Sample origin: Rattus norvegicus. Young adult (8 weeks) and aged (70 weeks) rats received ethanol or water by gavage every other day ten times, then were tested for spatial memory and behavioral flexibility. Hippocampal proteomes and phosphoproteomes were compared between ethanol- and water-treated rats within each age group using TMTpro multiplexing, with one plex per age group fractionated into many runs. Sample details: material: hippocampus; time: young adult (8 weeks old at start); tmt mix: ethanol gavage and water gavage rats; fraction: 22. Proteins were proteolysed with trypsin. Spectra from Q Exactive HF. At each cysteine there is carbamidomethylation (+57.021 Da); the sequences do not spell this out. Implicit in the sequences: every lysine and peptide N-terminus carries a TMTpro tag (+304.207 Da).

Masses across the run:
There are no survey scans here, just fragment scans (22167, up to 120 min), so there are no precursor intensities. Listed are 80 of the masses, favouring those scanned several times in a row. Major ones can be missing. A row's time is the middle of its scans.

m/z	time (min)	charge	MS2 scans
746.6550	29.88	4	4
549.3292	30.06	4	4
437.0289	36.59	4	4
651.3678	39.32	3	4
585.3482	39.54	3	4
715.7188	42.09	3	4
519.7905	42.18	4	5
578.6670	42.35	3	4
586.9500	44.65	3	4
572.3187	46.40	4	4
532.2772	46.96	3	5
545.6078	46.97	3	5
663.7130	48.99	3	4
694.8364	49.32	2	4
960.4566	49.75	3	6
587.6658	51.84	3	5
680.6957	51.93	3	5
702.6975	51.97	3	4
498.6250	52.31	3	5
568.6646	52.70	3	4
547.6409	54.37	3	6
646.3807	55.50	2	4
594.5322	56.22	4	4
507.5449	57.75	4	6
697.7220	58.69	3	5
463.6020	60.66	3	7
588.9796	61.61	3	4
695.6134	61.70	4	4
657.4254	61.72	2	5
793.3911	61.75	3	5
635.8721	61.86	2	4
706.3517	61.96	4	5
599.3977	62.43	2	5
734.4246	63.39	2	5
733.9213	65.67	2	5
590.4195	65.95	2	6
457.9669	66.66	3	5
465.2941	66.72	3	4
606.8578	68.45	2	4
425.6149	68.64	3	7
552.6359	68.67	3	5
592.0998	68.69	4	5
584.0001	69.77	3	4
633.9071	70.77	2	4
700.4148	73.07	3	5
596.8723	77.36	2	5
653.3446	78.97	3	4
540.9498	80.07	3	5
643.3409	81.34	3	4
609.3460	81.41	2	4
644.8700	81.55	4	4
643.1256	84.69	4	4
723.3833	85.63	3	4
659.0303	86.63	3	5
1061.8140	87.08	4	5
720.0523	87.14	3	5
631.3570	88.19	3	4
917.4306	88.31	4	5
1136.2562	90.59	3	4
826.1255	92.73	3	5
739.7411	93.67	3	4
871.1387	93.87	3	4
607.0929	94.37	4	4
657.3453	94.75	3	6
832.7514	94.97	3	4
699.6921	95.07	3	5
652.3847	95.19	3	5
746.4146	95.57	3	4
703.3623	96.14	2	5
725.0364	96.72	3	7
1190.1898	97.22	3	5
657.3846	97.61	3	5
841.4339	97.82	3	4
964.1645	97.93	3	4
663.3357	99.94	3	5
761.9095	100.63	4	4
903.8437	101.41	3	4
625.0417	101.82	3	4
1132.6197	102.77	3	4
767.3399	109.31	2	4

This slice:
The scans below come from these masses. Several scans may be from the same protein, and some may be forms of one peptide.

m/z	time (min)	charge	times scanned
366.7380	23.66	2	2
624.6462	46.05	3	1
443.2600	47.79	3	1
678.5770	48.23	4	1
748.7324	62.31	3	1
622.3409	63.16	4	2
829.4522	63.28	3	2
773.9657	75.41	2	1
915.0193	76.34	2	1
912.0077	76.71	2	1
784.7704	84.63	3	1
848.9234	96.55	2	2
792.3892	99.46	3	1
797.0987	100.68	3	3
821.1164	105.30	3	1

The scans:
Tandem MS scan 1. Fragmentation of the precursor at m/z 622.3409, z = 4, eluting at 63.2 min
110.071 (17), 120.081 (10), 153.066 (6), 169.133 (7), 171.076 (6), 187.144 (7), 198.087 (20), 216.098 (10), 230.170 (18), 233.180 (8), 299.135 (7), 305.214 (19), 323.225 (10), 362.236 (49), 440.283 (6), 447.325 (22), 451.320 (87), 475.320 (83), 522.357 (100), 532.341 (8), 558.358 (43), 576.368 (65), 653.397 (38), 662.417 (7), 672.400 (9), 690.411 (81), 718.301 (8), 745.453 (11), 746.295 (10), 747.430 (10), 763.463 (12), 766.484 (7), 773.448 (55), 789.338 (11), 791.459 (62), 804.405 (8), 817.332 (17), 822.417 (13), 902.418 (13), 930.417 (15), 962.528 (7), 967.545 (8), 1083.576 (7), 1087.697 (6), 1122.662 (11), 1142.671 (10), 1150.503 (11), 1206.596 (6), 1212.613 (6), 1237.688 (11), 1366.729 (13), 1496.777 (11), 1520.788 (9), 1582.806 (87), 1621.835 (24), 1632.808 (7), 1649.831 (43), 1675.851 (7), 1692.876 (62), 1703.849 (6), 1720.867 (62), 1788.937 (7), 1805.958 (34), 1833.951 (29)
Peak labels: 451.320: y1+; 522.357: y2+; 653.397: y3+; 766.484: y4+; 1122.662: y7+; 1237.688: y8+; 1366.729: y9+; 1582.806: y11+; 362.236: b1+; 475.320: b2+; 576.368: b3+; 690.411: b4+; 791.459: b5+; 1520.788: b11+; 1649.831: b12+; 1720.867: b13+; 1833.951: b14+; 558.358: b3-H2O+; 672.400: b4-H2O+; 773.448: b5-H2O+; 1632.808: b12-NH3+; 1703.849: b13-NH3+; 447.325: a2+; 662.417: a4+; 763.463: a5+; 1621.835: a12+; 1692.876: a13+; 1805.958: a14+; 198.087: internal TN-H2O; 216.098: internal TN; 305.214: intact tag
Matches:
1. GITNTLSEEDREALMAK - 0.99

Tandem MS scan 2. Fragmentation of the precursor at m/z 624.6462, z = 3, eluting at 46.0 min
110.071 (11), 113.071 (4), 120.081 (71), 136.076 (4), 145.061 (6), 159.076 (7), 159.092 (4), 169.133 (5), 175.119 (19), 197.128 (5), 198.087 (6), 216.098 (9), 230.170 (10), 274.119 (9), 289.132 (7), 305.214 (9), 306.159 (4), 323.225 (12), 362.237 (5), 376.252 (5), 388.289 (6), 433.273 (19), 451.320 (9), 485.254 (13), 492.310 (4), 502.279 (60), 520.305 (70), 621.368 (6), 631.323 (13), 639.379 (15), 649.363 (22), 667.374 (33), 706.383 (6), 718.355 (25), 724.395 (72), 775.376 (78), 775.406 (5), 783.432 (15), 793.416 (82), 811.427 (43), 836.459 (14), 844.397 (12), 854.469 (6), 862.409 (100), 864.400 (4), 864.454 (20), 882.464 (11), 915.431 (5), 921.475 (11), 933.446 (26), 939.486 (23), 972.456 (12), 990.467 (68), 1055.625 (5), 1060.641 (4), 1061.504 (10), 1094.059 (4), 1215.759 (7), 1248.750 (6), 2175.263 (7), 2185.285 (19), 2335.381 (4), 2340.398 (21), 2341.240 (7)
Peak labels: 175.119: y1+; 306.159: y2+; 502.279: y4+; 631.323: y5+; 718.355: y6+; 775.376: y7+; 862.409: y8+; 933.446: y9+; 990.467: y10+; 1061.504: y11+; 362.237: b1+; 433.273: b2+; 520.305: b3+; 667.374: b4+; 724.395: b5+; 811.427: b6+; 882.464: b7+; 939.486: b8+; 289.132: y2-NH3+; 485.254: y4-NH3+; 844.397: y8-H2O+; 915.431: y9-H2O+; 972.456: y10-H2O+; 649.363: b4-H2O+; 706.383: b5-H2O+; 793.416: b6-H2O+; 864.454: b7-H2O+; 921.475: b8-H2O+; 492.310: a3+; 639.379: a4+; 783.432: a6+; 854.469: a7+; 145.061: internal GS; 159.076: internal AS; 169.133: internal PV-CO; 197.128: internal PV; 198.087: internal GSA-H2O; 216.098: internal GSA; 120.081: imm. F; 305.214: intact tag
Matches:
1. GASFGSAGASGSEPVMR - 0.99

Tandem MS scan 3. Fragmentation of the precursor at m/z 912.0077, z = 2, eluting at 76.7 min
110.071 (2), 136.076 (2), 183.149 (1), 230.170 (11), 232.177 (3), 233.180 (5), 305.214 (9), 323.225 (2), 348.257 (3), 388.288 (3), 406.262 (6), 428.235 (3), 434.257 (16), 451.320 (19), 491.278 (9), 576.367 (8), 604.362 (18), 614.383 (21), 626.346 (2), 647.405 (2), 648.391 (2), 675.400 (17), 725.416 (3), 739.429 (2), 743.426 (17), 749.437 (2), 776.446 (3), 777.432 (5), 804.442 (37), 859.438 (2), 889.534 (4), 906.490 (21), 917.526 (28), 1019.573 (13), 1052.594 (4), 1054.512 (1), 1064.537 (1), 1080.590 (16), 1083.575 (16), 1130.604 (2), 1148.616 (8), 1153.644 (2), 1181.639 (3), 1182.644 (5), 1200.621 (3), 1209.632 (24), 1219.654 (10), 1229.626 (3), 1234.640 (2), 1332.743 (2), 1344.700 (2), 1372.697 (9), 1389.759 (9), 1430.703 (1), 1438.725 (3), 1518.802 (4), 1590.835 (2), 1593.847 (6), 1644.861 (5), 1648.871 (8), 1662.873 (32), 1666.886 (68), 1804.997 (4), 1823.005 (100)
Peak labels: 451.320: y1+; 614.383: y2+; 743.426: y3+; 906.490: y4+; 1019.573: y5+; 1148.616: y6+; 1219.654: y7+; 1332.743: y8+; 1389.759: y9+; 434.257: b1+; 491.278: b2+; 604.362: b3+; 675.400: b4+; 804.442: b5+; 917.526: b6+; 1080.590: b7+; 1209.632: b8+; 1372.697: b9+; 725.416: y3-H2O+; 1130.604: y6-H2O+; 406.262: a1+; 576.367: a3+; 647.405: a4+; 776.446: a5+; 889.534: a6+; 1052.594: a7+; 1181.639: a8+; 1344.700: a9+; 1823.005: precursor+; 136.076: imm. Y; 305.214: intact tag
Matches:
1. EGLAELYEYK - 0.99

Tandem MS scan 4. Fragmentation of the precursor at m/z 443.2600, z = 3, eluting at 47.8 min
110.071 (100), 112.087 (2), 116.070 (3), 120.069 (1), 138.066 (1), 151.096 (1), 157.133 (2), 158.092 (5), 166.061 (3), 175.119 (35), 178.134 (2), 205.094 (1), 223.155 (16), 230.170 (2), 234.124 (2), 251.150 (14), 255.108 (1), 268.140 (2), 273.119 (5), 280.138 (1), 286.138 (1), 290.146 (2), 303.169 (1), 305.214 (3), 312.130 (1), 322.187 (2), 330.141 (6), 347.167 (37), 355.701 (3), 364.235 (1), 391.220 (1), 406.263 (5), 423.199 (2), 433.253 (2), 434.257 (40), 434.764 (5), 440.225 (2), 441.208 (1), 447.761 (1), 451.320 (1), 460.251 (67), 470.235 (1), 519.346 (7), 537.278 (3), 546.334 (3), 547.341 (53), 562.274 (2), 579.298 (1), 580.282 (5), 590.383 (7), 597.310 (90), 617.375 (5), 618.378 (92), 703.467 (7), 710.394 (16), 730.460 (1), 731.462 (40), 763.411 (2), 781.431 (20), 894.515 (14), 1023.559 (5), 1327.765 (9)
Peak labels: 175.119: y1+; 290.146: y2+; 347.167: y3+; 460.251: y4+; 597.310: y5+; 710.394: y6+; 355.701: y6++; 781.431: y7+; 391.220: y7++; 894.515: y8+; 447.761: y8++; 434.257: b1+; 547.341: b2+; 618.378: b3+; 731.462: b4+; 434.764: b5++; 158.092: y1-NH3+; 273.119: y2-NH3+; 330.141: y3-NH3+; 579.298: y5-H2O+; 580.282: y5-NH3+; 406.263: a1+; 519.346: a2+; 590.383: a3+; 703.467: a4+; 1327.765: precursor+; 223.155: internal IH-CO; 251.150: internal IH; 286.138: internal IGD; 322.187: internal AIH; 364.235: internal IHI; 423.199: internal HIGD; 110.071: imm. H; 112.087: imm. R-NH3; 305.214: intact tag
Matches:
1. EIAIHIGDR - 0.99

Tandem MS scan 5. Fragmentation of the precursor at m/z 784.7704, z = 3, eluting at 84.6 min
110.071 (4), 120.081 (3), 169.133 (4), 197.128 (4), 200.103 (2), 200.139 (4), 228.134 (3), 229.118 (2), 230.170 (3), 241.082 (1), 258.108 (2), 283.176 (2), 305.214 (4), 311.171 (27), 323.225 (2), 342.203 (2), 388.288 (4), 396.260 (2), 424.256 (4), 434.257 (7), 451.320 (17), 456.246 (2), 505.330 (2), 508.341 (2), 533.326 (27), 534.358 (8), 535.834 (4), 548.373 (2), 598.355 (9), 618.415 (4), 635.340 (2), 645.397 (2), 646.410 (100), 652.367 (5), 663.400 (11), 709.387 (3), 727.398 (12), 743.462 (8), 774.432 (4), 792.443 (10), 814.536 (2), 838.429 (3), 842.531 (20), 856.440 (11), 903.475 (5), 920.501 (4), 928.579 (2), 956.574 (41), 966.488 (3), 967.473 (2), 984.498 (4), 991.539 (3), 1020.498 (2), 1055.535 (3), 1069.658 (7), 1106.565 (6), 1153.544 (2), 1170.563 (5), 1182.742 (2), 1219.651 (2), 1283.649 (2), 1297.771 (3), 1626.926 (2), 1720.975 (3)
Peak labels: 451.320: y1+; 598.355: y2+; 727.398: y3+; 856.440: y4+; 984.498: y5+; 1055.535: y6+; 1170.563: y7+; 1283.649: y8+; 434.257: b1+; 533.326: b2+; 646.410: b3+; 743.462: b4+; 842.531: b5+; 956.574: b6+; 1069.658: b7+; 1182.742: b8+; 1297.771: b9+; 534.358: y2-CH4SO+; 663.400: y3-CH4SO+; 709.387: y3-H2O+; 792.443: y4-CH4SO+; 838.429: y4-H2O+; 920.501: y5-CH4SO+; 966.488: y5-H2O+; 967.473: y5-NH3+; 991.539: y6-CH4SO+; 1106.565: y7-CH4SO+; 1153.544: y7-NH3+; 1219.651: y8-CH4SO+; 505.330: a2+; 618.415: a3+; 814.536: a5+; 928.579: a6+; 169.133: internal PV-CO; 197.128: internal PV; 200.103: internal AQ; 200.139: internal NI-CO; 228.134: internal NI; 229.118: internal LD; 258.108: internal QE; 311.171: internal PVN; 342.203: internal ILD; 424.256: internal IPVN; 456.246: internal NILD; 652.367: internal PVNILD; 305.214: intact tag
Matches:
1. EVIPVNILDAQEEM[Oxidation]K - 0.99

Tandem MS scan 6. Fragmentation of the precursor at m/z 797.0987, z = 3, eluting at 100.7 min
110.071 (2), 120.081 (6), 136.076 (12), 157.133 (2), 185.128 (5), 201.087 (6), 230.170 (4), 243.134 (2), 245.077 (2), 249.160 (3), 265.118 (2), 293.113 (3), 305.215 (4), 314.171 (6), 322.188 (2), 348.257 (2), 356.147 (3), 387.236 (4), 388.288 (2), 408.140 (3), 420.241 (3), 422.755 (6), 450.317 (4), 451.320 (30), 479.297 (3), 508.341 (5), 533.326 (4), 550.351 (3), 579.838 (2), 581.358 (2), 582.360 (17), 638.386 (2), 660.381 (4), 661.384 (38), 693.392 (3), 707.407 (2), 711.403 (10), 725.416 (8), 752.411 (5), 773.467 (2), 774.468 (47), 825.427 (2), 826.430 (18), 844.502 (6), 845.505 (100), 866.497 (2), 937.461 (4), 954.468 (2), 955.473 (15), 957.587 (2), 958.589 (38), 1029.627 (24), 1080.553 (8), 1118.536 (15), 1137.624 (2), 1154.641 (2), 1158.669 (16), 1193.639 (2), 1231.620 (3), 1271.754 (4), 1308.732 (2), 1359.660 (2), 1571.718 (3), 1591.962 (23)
Peak labels: 451.320: y1+; 582.360: y2+; 711.403: y3+; 826.430: y4+; 955.473: y5+; 1118.536: y6+; 1231.620: y7+; 420.241: b1+; 533.326: b2+; 661.384: b3+; 774.468: b4+; 845.505: b5+; 958.589: b6+; 1029.627: b7+; 1158.669: b8+; 1271.754: b9+; 693.392: y3-H2O+; 937.461: y5-H2O+; 157.133: internal LA-CO; 185.128: internal LA; 201.087: internal AE; 243.134: internal EL; 245.077: internal ED; 265.118: internal YE-CO; 293.113: internal YE; 314.171: internal LAE; 408.140: internal YED; 136.076: imm. Y; 305.215: intact tag
Matches:
1. DLQLALAELYEDEMK - 0.99
Probably mixed in: FVSSPEEILDVIDEGK [z=3] - 508.341: y2+; 638.386: b3+; 725.416: b4+; 752.411: y4+; 1080.553: b7+; 1193.639: b8+

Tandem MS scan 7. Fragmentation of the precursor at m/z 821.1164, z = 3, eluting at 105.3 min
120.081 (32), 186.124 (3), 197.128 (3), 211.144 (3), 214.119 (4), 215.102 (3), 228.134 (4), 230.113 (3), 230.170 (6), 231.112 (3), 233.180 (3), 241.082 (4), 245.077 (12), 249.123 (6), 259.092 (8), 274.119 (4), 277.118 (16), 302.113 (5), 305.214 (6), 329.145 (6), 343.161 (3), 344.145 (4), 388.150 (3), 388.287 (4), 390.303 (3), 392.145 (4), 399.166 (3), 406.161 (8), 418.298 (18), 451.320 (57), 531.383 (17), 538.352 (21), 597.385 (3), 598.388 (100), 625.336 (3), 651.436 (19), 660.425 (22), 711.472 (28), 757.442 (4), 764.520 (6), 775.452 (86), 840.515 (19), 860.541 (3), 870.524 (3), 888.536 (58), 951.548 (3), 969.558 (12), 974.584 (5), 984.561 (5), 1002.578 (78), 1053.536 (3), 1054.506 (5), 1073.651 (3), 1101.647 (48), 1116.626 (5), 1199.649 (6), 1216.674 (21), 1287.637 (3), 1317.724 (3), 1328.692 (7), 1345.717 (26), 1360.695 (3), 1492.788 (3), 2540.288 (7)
Peak labels: 451.320: y1+; 598.388: y2+; 711.472: y3+; 840.515: y4+; 969.558: y5+; 1116.626: y6+; 1360.695: y8+; 418.298: b1+; 531.383: b2+; 660.425: b3+; 775.452: b4+; 888.536: b5+; 1002.578: b6+; 1101.647: b7+; 1216.674: b8+; 1345.717: b9+; 1492.788: b10+; 951.548: y5-H2O+; 757.442: b4-H2O+; 870.524: b5-H2O+; 984.561: b6-H2O+; 1199.649: b8-NH3+; 1328.692: b9-NH3+; 390.303: a1+; 860.541: a5+; 974.584: a6+; 1073.651: a7+; 1317.724: a9+; 186.124: internal NV-CO; 214.119: internal NV; 215.102: internal VD; 228.134: internal LN; 241.082: internal EE-H2O; 245.077: internal ED; 249.123: internal EF-CO; 259.092: internal EE; 277.118: internal EF; 329.145: internal NVD; 343.161: internal DLN; 344.145: internal VDE; 388.150: internal EFE-H2O; 392.145: internal DEF; 406.161: internal EFE; 120.081: imm. F; 305.214: intact tag
Matches:
1. ILEDLNVDEFEEIFK - 0.99

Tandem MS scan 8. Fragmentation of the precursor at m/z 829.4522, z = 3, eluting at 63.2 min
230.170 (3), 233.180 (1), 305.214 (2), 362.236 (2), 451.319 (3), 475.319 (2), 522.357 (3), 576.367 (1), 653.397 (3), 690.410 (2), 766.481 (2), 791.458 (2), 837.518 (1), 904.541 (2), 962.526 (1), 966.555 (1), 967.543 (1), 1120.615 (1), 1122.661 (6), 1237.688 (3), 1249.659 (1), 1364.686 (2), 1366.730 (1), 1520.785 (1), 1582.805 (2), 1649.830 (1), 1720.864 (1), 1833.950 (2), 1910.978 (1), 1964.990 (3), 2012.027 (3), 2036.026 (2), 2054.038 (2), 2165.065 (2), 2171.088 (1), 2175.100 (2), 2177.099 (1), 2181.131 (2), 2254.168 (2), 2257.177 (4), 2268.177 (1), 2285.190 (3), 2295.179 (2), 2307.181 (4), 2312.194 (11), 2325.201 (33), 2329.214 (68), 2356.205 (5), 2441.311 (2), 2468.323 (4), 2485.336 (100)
Same neutral mass as scan 1, in a different charge state and at about the same time. Shared peaks include that scan's y1+, y2+, y3+, y4+, y7+, y8+, y9+ and y11+.
Peak labels: 451.319: y1+; 522.357: y2+; 653.397: y3+; 766.481: y4+; 837.518: y5+; 966.555: y6+; 1122.661: y7+; 1237.688: y8+; 1366.730: y9+; 1582.805: y11+; 1910.978: y14+; 2012.027: y15+; 362.236: b1+; 475.319: b2+; 576.367: b3+; 690.410: b4+; 791.458: b5+; 904.541: b6+; 1120.615: b8+; 1249.659: b9+; 1364.686: b10+; 1520.785: b11+; 1649.830: b12+; 1720.864: b13+; 1833.950: b14+; 1964.990: b15+; 2036.026: b16+; 305.214: intact tag
Matches:
1. GITNTLSEEDREALMAK - 0.99

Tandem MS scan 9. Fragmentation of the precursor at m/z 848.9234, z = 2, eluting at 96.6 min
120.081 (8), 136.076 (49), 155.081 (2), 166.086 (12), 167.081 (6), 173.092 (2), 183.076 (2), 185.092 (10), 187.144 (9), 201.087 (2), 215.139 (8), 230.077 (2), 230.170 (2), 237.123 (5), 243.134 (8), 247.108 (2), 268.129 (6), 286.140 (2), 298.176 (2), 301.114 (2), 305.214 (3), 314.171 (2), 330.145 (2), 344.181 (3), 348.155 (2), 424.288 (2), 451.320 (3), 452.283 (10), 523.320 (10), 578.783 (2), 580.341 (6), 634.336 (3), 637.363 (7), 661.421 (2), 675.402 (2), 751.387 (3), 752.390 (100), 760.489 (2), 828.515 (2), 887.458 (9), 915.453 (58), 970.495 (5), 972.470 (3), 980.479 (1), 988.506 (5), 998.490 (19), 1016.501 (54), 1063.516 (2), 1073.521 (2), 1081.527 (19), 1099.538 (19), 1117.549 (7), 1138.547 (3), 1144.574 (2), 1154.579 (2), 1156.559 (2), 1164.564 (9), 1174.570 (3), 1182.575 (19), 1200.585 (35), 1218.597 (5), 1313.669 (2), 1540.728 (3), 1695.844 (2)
Peak labels: 166.086: y1+; 237.123: y2+; 452.283: b1+; 523.320: b2+; 580.341: b3+; 637.363: b4+; 752.390: b5+; 915.453: b6+; 1016.501: b7+; 1117.549: b8+; 1218.597: b9+; 348.155: y3-H2O+; 998.490: b7-H2O+; 1099.538: b8-H2O+; 1200.585: b9-H2O+; 1313.669: b10-H2O+; 424.288: a1+; 887.458: a6+; 988.506: a7+; 173.092: internal EA-CO; 183.076: internal EA-H2O; 187.144: internal TL-CO; 201.087: internal EA; 215.139: internal TL; 230.077: internal GGD; 243.134: internal LE; 301.114: internal AGGD; 314.171: internal LEA; 344.181: internal TLE; 120.081: imm. F; 136.076: imm. Y; 305.214: intact tag
Matches:
1. FAGGDYTTTLEAF - 0.99

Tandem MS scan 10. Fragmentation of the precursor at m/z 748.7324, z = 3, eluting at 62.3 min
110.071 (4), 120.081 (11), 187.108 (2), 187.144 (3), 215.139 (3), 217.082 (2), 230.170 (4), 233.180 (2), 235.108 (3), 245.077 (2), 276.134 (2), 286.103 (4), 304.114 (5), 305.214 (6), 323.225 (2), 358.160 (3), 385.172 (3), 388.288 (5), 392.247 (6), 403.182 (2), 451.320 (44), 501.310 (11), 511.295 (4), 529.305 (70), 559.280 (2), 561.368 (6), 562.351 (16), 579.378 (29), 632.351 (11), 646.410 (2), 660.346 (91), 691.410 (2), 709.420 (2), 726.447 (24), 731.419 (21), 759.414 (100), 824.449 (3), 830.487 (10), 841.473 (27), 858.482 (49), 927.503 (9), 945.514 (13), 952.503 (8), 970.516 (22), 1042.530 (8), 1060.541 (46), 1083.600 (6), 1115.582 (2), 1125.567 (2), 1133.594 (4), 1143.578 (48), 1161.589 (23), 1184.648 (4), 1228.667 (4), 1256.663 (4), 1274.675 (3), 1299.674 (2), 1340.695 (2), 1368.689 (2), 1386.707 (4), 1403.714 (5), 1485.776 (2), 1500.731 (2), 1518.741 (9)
Peak labels: 451.320: y1+; 579.378: y2+; 726.447: y3+; 841.473: y4+; 970.516: y5+; 1083.600: y6+; 1184.648: y7+; 1299.674: y8+; 1386.707: y9+; 1485.776: y10+; 392.247: b1+; 529.305: b2+; 660.346: b3+; 759.414: b4+; 858.482: b5+; 945.514: b6+; 1060.541: b7+; 1161.589: b8+; 1274.675: b9+; 1403.714: b10+; 1518.741: b11+; 561.368: y2-H2O+; 562.351: y2-NH3+; 709.420: y3-NH3+; 824.449: y4-NH3+; 952.503: y5-H2O+; 1368.689: y9-H2O+; 511.295: b2-H2O+; 927.503: b6-H2O+; 1042.530: b7-H2O+; 1143.578: b8-H2O+; 1256.663: b9-H2O+; 1500.731: b11-H2O+; 501.310: a2+; 632.351: a3+; 731.419: a4+; 830.487: a5+; 1133.594: a8+; 187.108: internal VS; 187.144: internal TL-CO; 215.139: internal TL; 217.082: internal DT; 245.077: internal ED; 276.134: internal FQ; 286.103: internal SDT-H2O; 304.114: internal SDT; 358.160: internal LED; 403.182: internal VSDT; 110.071: imm. H; 120.081: imm. F; 305.214: intact tag
Matches:
1. SHMVVSDTLEDFQK - 0.99

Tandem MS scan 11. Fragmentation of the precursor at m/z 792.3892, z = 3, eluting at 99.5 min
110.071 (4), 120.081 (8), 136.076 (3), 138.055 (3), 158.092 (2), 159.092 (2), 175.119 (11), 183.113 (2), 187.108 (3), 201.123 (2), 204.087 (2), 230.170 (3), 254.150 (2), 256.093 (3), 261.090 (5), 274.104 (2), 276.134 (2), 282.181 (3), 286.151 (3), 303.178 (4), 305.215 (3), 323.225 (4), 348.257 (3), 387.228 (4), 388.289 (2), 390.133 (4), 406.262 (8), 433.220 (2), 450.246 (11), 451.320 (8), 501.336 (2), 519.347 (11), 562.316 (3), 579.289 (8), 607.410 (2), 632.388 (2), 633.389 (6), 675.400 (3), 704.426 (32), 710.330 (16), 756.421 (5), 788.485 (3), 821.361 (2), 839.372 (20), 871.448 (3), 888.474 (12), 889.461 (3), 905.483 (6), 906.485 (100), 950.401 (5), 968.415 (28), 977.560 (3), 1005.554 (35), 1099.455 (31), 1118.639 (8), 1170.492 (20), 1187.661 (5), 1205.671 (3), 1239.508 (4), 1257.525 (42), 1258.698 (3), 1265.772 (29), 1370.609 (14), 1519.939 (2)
Peak labels: 175.119: y1+; 303.178: y2+; 450.246: y3+; 579.289: y4+; 710.330: y5+; 839.372: y6+; 968.415: y7+; 1099.455: y8+; 1170.492: y9+; 1257.525: y10+; 1370.609: y11+; 406.262: b1+; 519.347: b2+; 633.389: b3+; 704.426: b4+; 906.485: b6+; 1005.554: b7+; 1118.639: b8+; 1205.671: b9+; 158.092: y1-NH3+; 286.151: y2-NH3+; 433.220: y3-NH3+; 821.361: y6-H2O+; 950.401: y7-H2O+; 1239.508: y10-H2O+; 501.336: b2-H2O+; 888.474: b6-H2O+; 889.461: b6-NH3+; 1187.661: b9-H2O+; 1258.698: b10-H2O+; 977.560: a7+; 183.113: internal LS-H2O; 201.123: internal LS; 256.093: internal ASD-H2O; 261.090: internal ME; 274.104: internal ASD; 276.134: internal FQ; 390.133: internal MEE; 120.081: imm. F; 305.215: intact tag
Matches:
1. TLNASDVLSAMEEMEFQR - 0.99

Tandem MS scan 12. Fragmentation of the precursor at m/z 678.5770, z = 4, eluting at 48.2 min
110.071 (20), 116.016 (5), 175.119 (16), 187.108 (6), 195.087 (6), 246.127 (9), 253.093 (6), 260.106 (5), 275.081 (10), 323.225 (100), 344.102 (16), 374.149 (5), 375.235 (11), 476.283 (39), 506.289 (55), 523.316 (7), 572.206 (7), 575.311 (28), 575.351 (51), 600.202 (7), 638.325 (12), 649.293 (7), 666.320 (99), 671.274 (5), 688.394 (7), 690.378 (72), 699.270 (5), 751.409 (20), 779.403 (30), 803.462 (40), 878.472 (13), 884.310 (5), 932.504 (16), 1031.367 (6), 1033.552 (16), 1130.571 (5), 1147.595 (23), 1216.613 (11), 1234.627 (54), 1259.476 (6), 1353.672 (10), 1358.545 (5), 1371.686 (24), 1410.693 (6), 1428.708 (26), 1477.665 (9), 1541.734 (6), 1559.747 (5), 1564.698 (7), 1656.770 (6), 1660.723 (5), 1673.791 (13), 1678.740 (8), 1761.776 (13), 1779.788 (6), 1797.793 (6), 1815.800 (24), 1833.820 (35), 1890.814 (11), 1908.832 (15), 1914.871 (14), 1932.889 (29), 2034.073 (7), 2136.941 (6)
Peak labels: 175.119: y1+; 375.235: y3+; 476.283: y4+; 575.351: y5+; 690.378: y6+; 803.462: y7+; 932.504: y8+; 1033.552: y9+; 1147.595: y10+; 1234.627: y11+; 1371.686: y12+; 1428.708: y13+; 1559.747: y14+; 1673.791: y15+; 1833.820: y16+; 1932.889: y17+; 506.289: b2+; 666.320: b3+; 779.403: b4+; 878.472: b5+; 1477.665: b10+; 1564.698: b11+; 1678.740: b12+; 1779.788: b13+; 1908.832: b14+; 2136.941: b16+; 1130.571: y10-NH3+; 1216.613: y11-H2O+; 1353.672: y12-H2O+; 1410.693: y13-H2O+; 1541.734: y14-H2O+; 1656.770: y15-NH3+; 1815.800: y16-H2O+; 1914.871: y17-H2O+; 649.293: b3-NH3+; 1660.723: b12-H2O+; 1761.776: b13-H2O+; 1890.814: b14-H2O+; 638.325: a3+; 751.409: a4+; 195.087: internal GH; 260.106: internal VC; 275.081: internal CN; 374.149: internal VCN; 110.071: imm. H
Matches:
1. NSCIVCNMGHSNTEIDVTSLR - 0.99

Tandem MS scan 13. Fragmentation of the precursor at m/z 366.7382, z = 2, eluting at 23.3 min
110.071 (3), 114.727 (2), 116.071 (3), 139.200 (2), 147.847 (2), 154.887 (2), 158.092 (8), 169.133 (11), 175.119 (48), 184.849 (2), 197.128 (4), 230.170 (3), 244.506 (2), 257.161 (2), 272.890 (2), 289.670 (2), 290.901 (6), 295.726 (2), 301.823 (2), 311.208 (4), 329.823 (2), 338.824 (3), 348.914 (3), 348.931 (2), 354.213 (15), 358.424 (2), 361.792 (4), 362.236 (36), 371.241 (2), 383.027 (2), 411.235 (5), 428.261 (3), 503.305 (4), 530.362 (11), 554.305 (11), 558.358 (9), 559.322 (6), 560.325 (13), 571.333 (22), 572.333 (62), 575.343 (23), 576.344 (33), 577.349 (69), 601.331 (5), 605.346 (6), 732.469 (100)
Peak labels: none made
Matches: no reliable match

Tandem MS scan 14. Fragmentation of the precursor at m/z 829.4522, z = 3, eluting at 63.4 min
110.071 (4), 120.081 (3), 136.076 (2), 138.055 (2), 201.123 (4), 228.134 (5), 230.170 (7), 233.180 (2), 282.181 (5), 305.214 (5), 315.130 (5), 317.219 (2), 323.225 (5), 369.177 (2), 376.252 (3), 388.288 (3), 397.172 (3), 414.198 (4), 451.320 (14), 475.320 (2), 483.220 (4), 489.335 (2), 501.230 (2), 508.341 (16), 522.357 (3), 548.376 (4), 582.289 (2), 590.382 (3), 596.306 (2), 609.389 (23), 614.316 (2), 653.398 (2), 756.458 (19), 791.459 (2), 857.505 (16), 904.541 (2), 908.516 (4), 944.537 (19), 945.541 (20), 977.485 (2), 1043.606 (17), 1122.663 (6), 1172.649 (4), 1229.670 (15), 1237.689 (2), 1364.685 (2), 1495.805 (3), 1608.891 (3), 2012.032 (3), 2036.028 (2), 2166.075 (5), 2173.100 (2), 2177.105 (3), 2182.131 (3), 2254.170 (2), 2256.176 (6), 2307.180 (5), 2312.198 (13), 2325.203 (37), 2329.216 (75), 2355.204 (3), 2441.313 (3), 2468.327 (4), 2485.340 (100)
The same precursor as scan 8 and at about the same time. Shared peaks include that scan's b10+, b16+, y1+, y2+, y3+, y7+, y8+ and y15+.
Peak labels: 451.320: y1+; 522.357: y2+; 653.398: y3+; 1122.663: y7+; 1237.689: y8+; 2012.032: y15+; 475.320: b2+; 791.459: b5+; 904.541: b6+; 1364.685: b10+; 2036.028: b16+; 548.376: a3+; 305.214: intact tag
Matches:
1. GITNTLSEEDREALMAK - 0.90

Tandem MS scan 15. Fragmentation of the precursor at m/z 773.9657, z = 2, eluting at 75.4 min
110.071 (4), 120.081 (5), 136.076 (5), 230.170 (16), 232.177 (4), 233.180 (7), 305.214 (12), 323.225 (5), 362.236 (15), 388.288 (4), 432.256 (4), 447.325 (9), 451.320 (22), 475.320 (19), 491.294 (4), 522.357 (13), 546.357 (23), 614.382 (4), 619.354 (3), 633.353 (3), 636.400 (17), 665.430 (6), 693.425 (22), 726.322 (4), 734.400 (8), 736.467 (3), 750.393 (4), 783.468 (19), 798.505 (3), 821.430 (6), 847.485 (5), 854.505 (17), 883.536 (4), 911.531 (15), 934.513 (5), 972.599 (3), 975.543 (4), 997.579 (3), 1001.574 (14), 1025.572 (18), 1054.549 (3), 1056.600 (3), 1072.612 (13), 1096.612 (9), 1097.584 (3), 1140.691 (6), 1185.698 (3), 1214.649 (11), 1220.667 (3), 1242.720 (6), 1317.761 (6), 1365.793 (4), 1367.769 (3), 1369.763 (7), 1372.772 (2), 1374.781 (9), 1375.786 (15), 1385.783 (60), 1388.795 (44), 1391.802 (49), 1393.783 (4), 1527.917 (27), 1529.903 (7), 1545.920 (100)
Peak labels: 451.320: y1+; 522.357: y2+; 636.400: y3+; 783.468: y4+; 854.505: y5+; 1001.574: y6+; 1072.612: y7+; 1185.698: y8+; 362.236: b1+; 475.320: b2+; 546.357: b3+; 693.425: b4+; 911.531: b6+; 1025.572: b7+; 1096.612: b8+; 447.325: a2+; 665.430: a4+; 883.536: a6+; 997.579: a7+; 120.081: imm. F; 305.214: intact tag
Matches:
1. GIAFAFNAK - 0.99

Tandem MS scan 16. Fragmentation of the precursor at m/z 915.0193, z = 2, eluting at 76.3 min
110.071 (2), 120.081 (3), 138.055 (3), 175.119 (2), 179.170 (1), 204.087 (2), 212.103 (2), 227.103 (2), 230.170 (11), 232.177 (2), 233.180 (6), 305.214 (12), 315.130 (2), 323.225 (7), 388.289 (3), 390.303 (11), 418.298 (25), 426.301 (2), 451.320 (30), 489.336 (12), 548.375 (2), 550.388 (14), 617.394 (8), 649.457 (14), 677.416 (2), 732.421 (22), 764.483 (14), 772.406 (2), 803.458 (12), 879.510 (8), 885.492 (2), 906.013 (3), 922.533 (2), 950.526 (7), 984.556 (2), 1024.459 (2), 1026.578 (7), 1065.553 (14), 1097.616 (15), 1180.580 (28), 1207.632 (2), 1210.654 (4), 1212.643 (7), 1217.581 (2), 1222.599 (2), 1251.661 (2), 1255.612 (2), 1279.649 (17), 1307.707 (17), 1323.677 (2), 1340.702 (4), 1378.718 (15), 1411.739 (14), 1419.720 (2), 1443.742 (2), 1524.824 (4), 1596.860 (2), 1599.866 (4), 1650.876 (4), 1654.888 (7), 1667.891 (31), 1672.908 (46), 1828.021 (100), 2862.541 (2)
Peak labels: 451.320: y1+; 550.388: y2+; 649.457: y3+; 764.483: y4+; 879.510: y5+; 1026.578: y6+; 1097.616: y7+; 1212.643: y8+; 1340.702: y9+; 1411.739: y10+; 418.298: b1+; 489.336: b2+; 617.394: b3+; 732.421: b4+; 803.458: b5+; 950.526: b6+; 1065.553: b7+; 1180.580: b8+; 1279.649: b9+; 1378.718: b10+; 1323.677: y9-NH3+; 390.303: a1+; 922.533: a6+; 1251.661: a9+; 906.013: precursor-H2O++; 315.130: internal AQD; 120.081: imm. F; 305.214: intact tag
Matches:
1. IAQDAFDDVVK - 0.99

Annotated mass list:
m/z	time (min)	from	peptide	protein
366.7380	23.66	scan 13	unassigned	-
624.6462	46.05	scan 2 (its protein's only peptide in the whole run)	GASFGSAGASGSEPVMR	Ston2 (rests on one peptide)
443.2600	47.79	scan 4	EIAIHIGDR	Ckap5
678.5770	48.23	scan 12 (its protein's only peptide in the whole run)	NSCIVCNMGHSNTEIDVTSLR	Ahcyl1 (rests on one peptide)
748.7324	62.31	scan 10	SHMVVSDTLEDFQK	Eprs1
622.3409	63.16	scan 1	GITNTLSEEDREALMAK	Eprs1
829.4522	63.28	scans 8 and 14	GITNTLSEEDREALMAK	Eprs1
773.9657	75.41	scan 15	GIAFAFNAK	Xpo7
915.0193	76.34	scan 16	IAQDAFDDVVK	Fmnl2
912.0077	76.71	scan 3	EGLAELYEYK	Ckap5
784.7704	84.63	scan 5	EVIPVNILDAQEEM[Oxidation]K	Eprs1
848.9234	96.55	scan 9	FAGGDYTTTLEAF	Eprs1
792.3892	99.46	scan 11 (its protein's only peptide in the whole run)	TLNASDVLSAMEEMEFQR	Pole3 (rests on one peptide)
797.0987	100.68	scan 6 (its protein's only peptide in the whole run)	DLQLALAELYEDEMK	Ubxn2b (rests on one peptide)
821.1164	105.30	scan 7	ILEDLNVDEFEEIFK	Fmnl2

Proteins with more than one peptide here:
- Scans 1, 5, 8, 9, 10 and 14: 4 peptides of Bifunctional glutamate/proline--tRNA ligase (Eprs1, A0A8I6GJ92). These scans cover residues 521-535, 1223-1235, 1317-1333 and 1429-1442 of its 1519 residues.
- Scans 3 and 4: 2 peptides of Cytoskeleton-associated protein 5 (Ckap5, A0A8I6ALB1). These scans cover residues 1370-1378 and 1856-1865 of its 2040 residues.
- Scans 7 and 16: 2 peptides of Formin-like 2 (Fmnl2, A0ABK0LBX3). These scans cover residues 658-672 and 952-962 of its 1098 residues.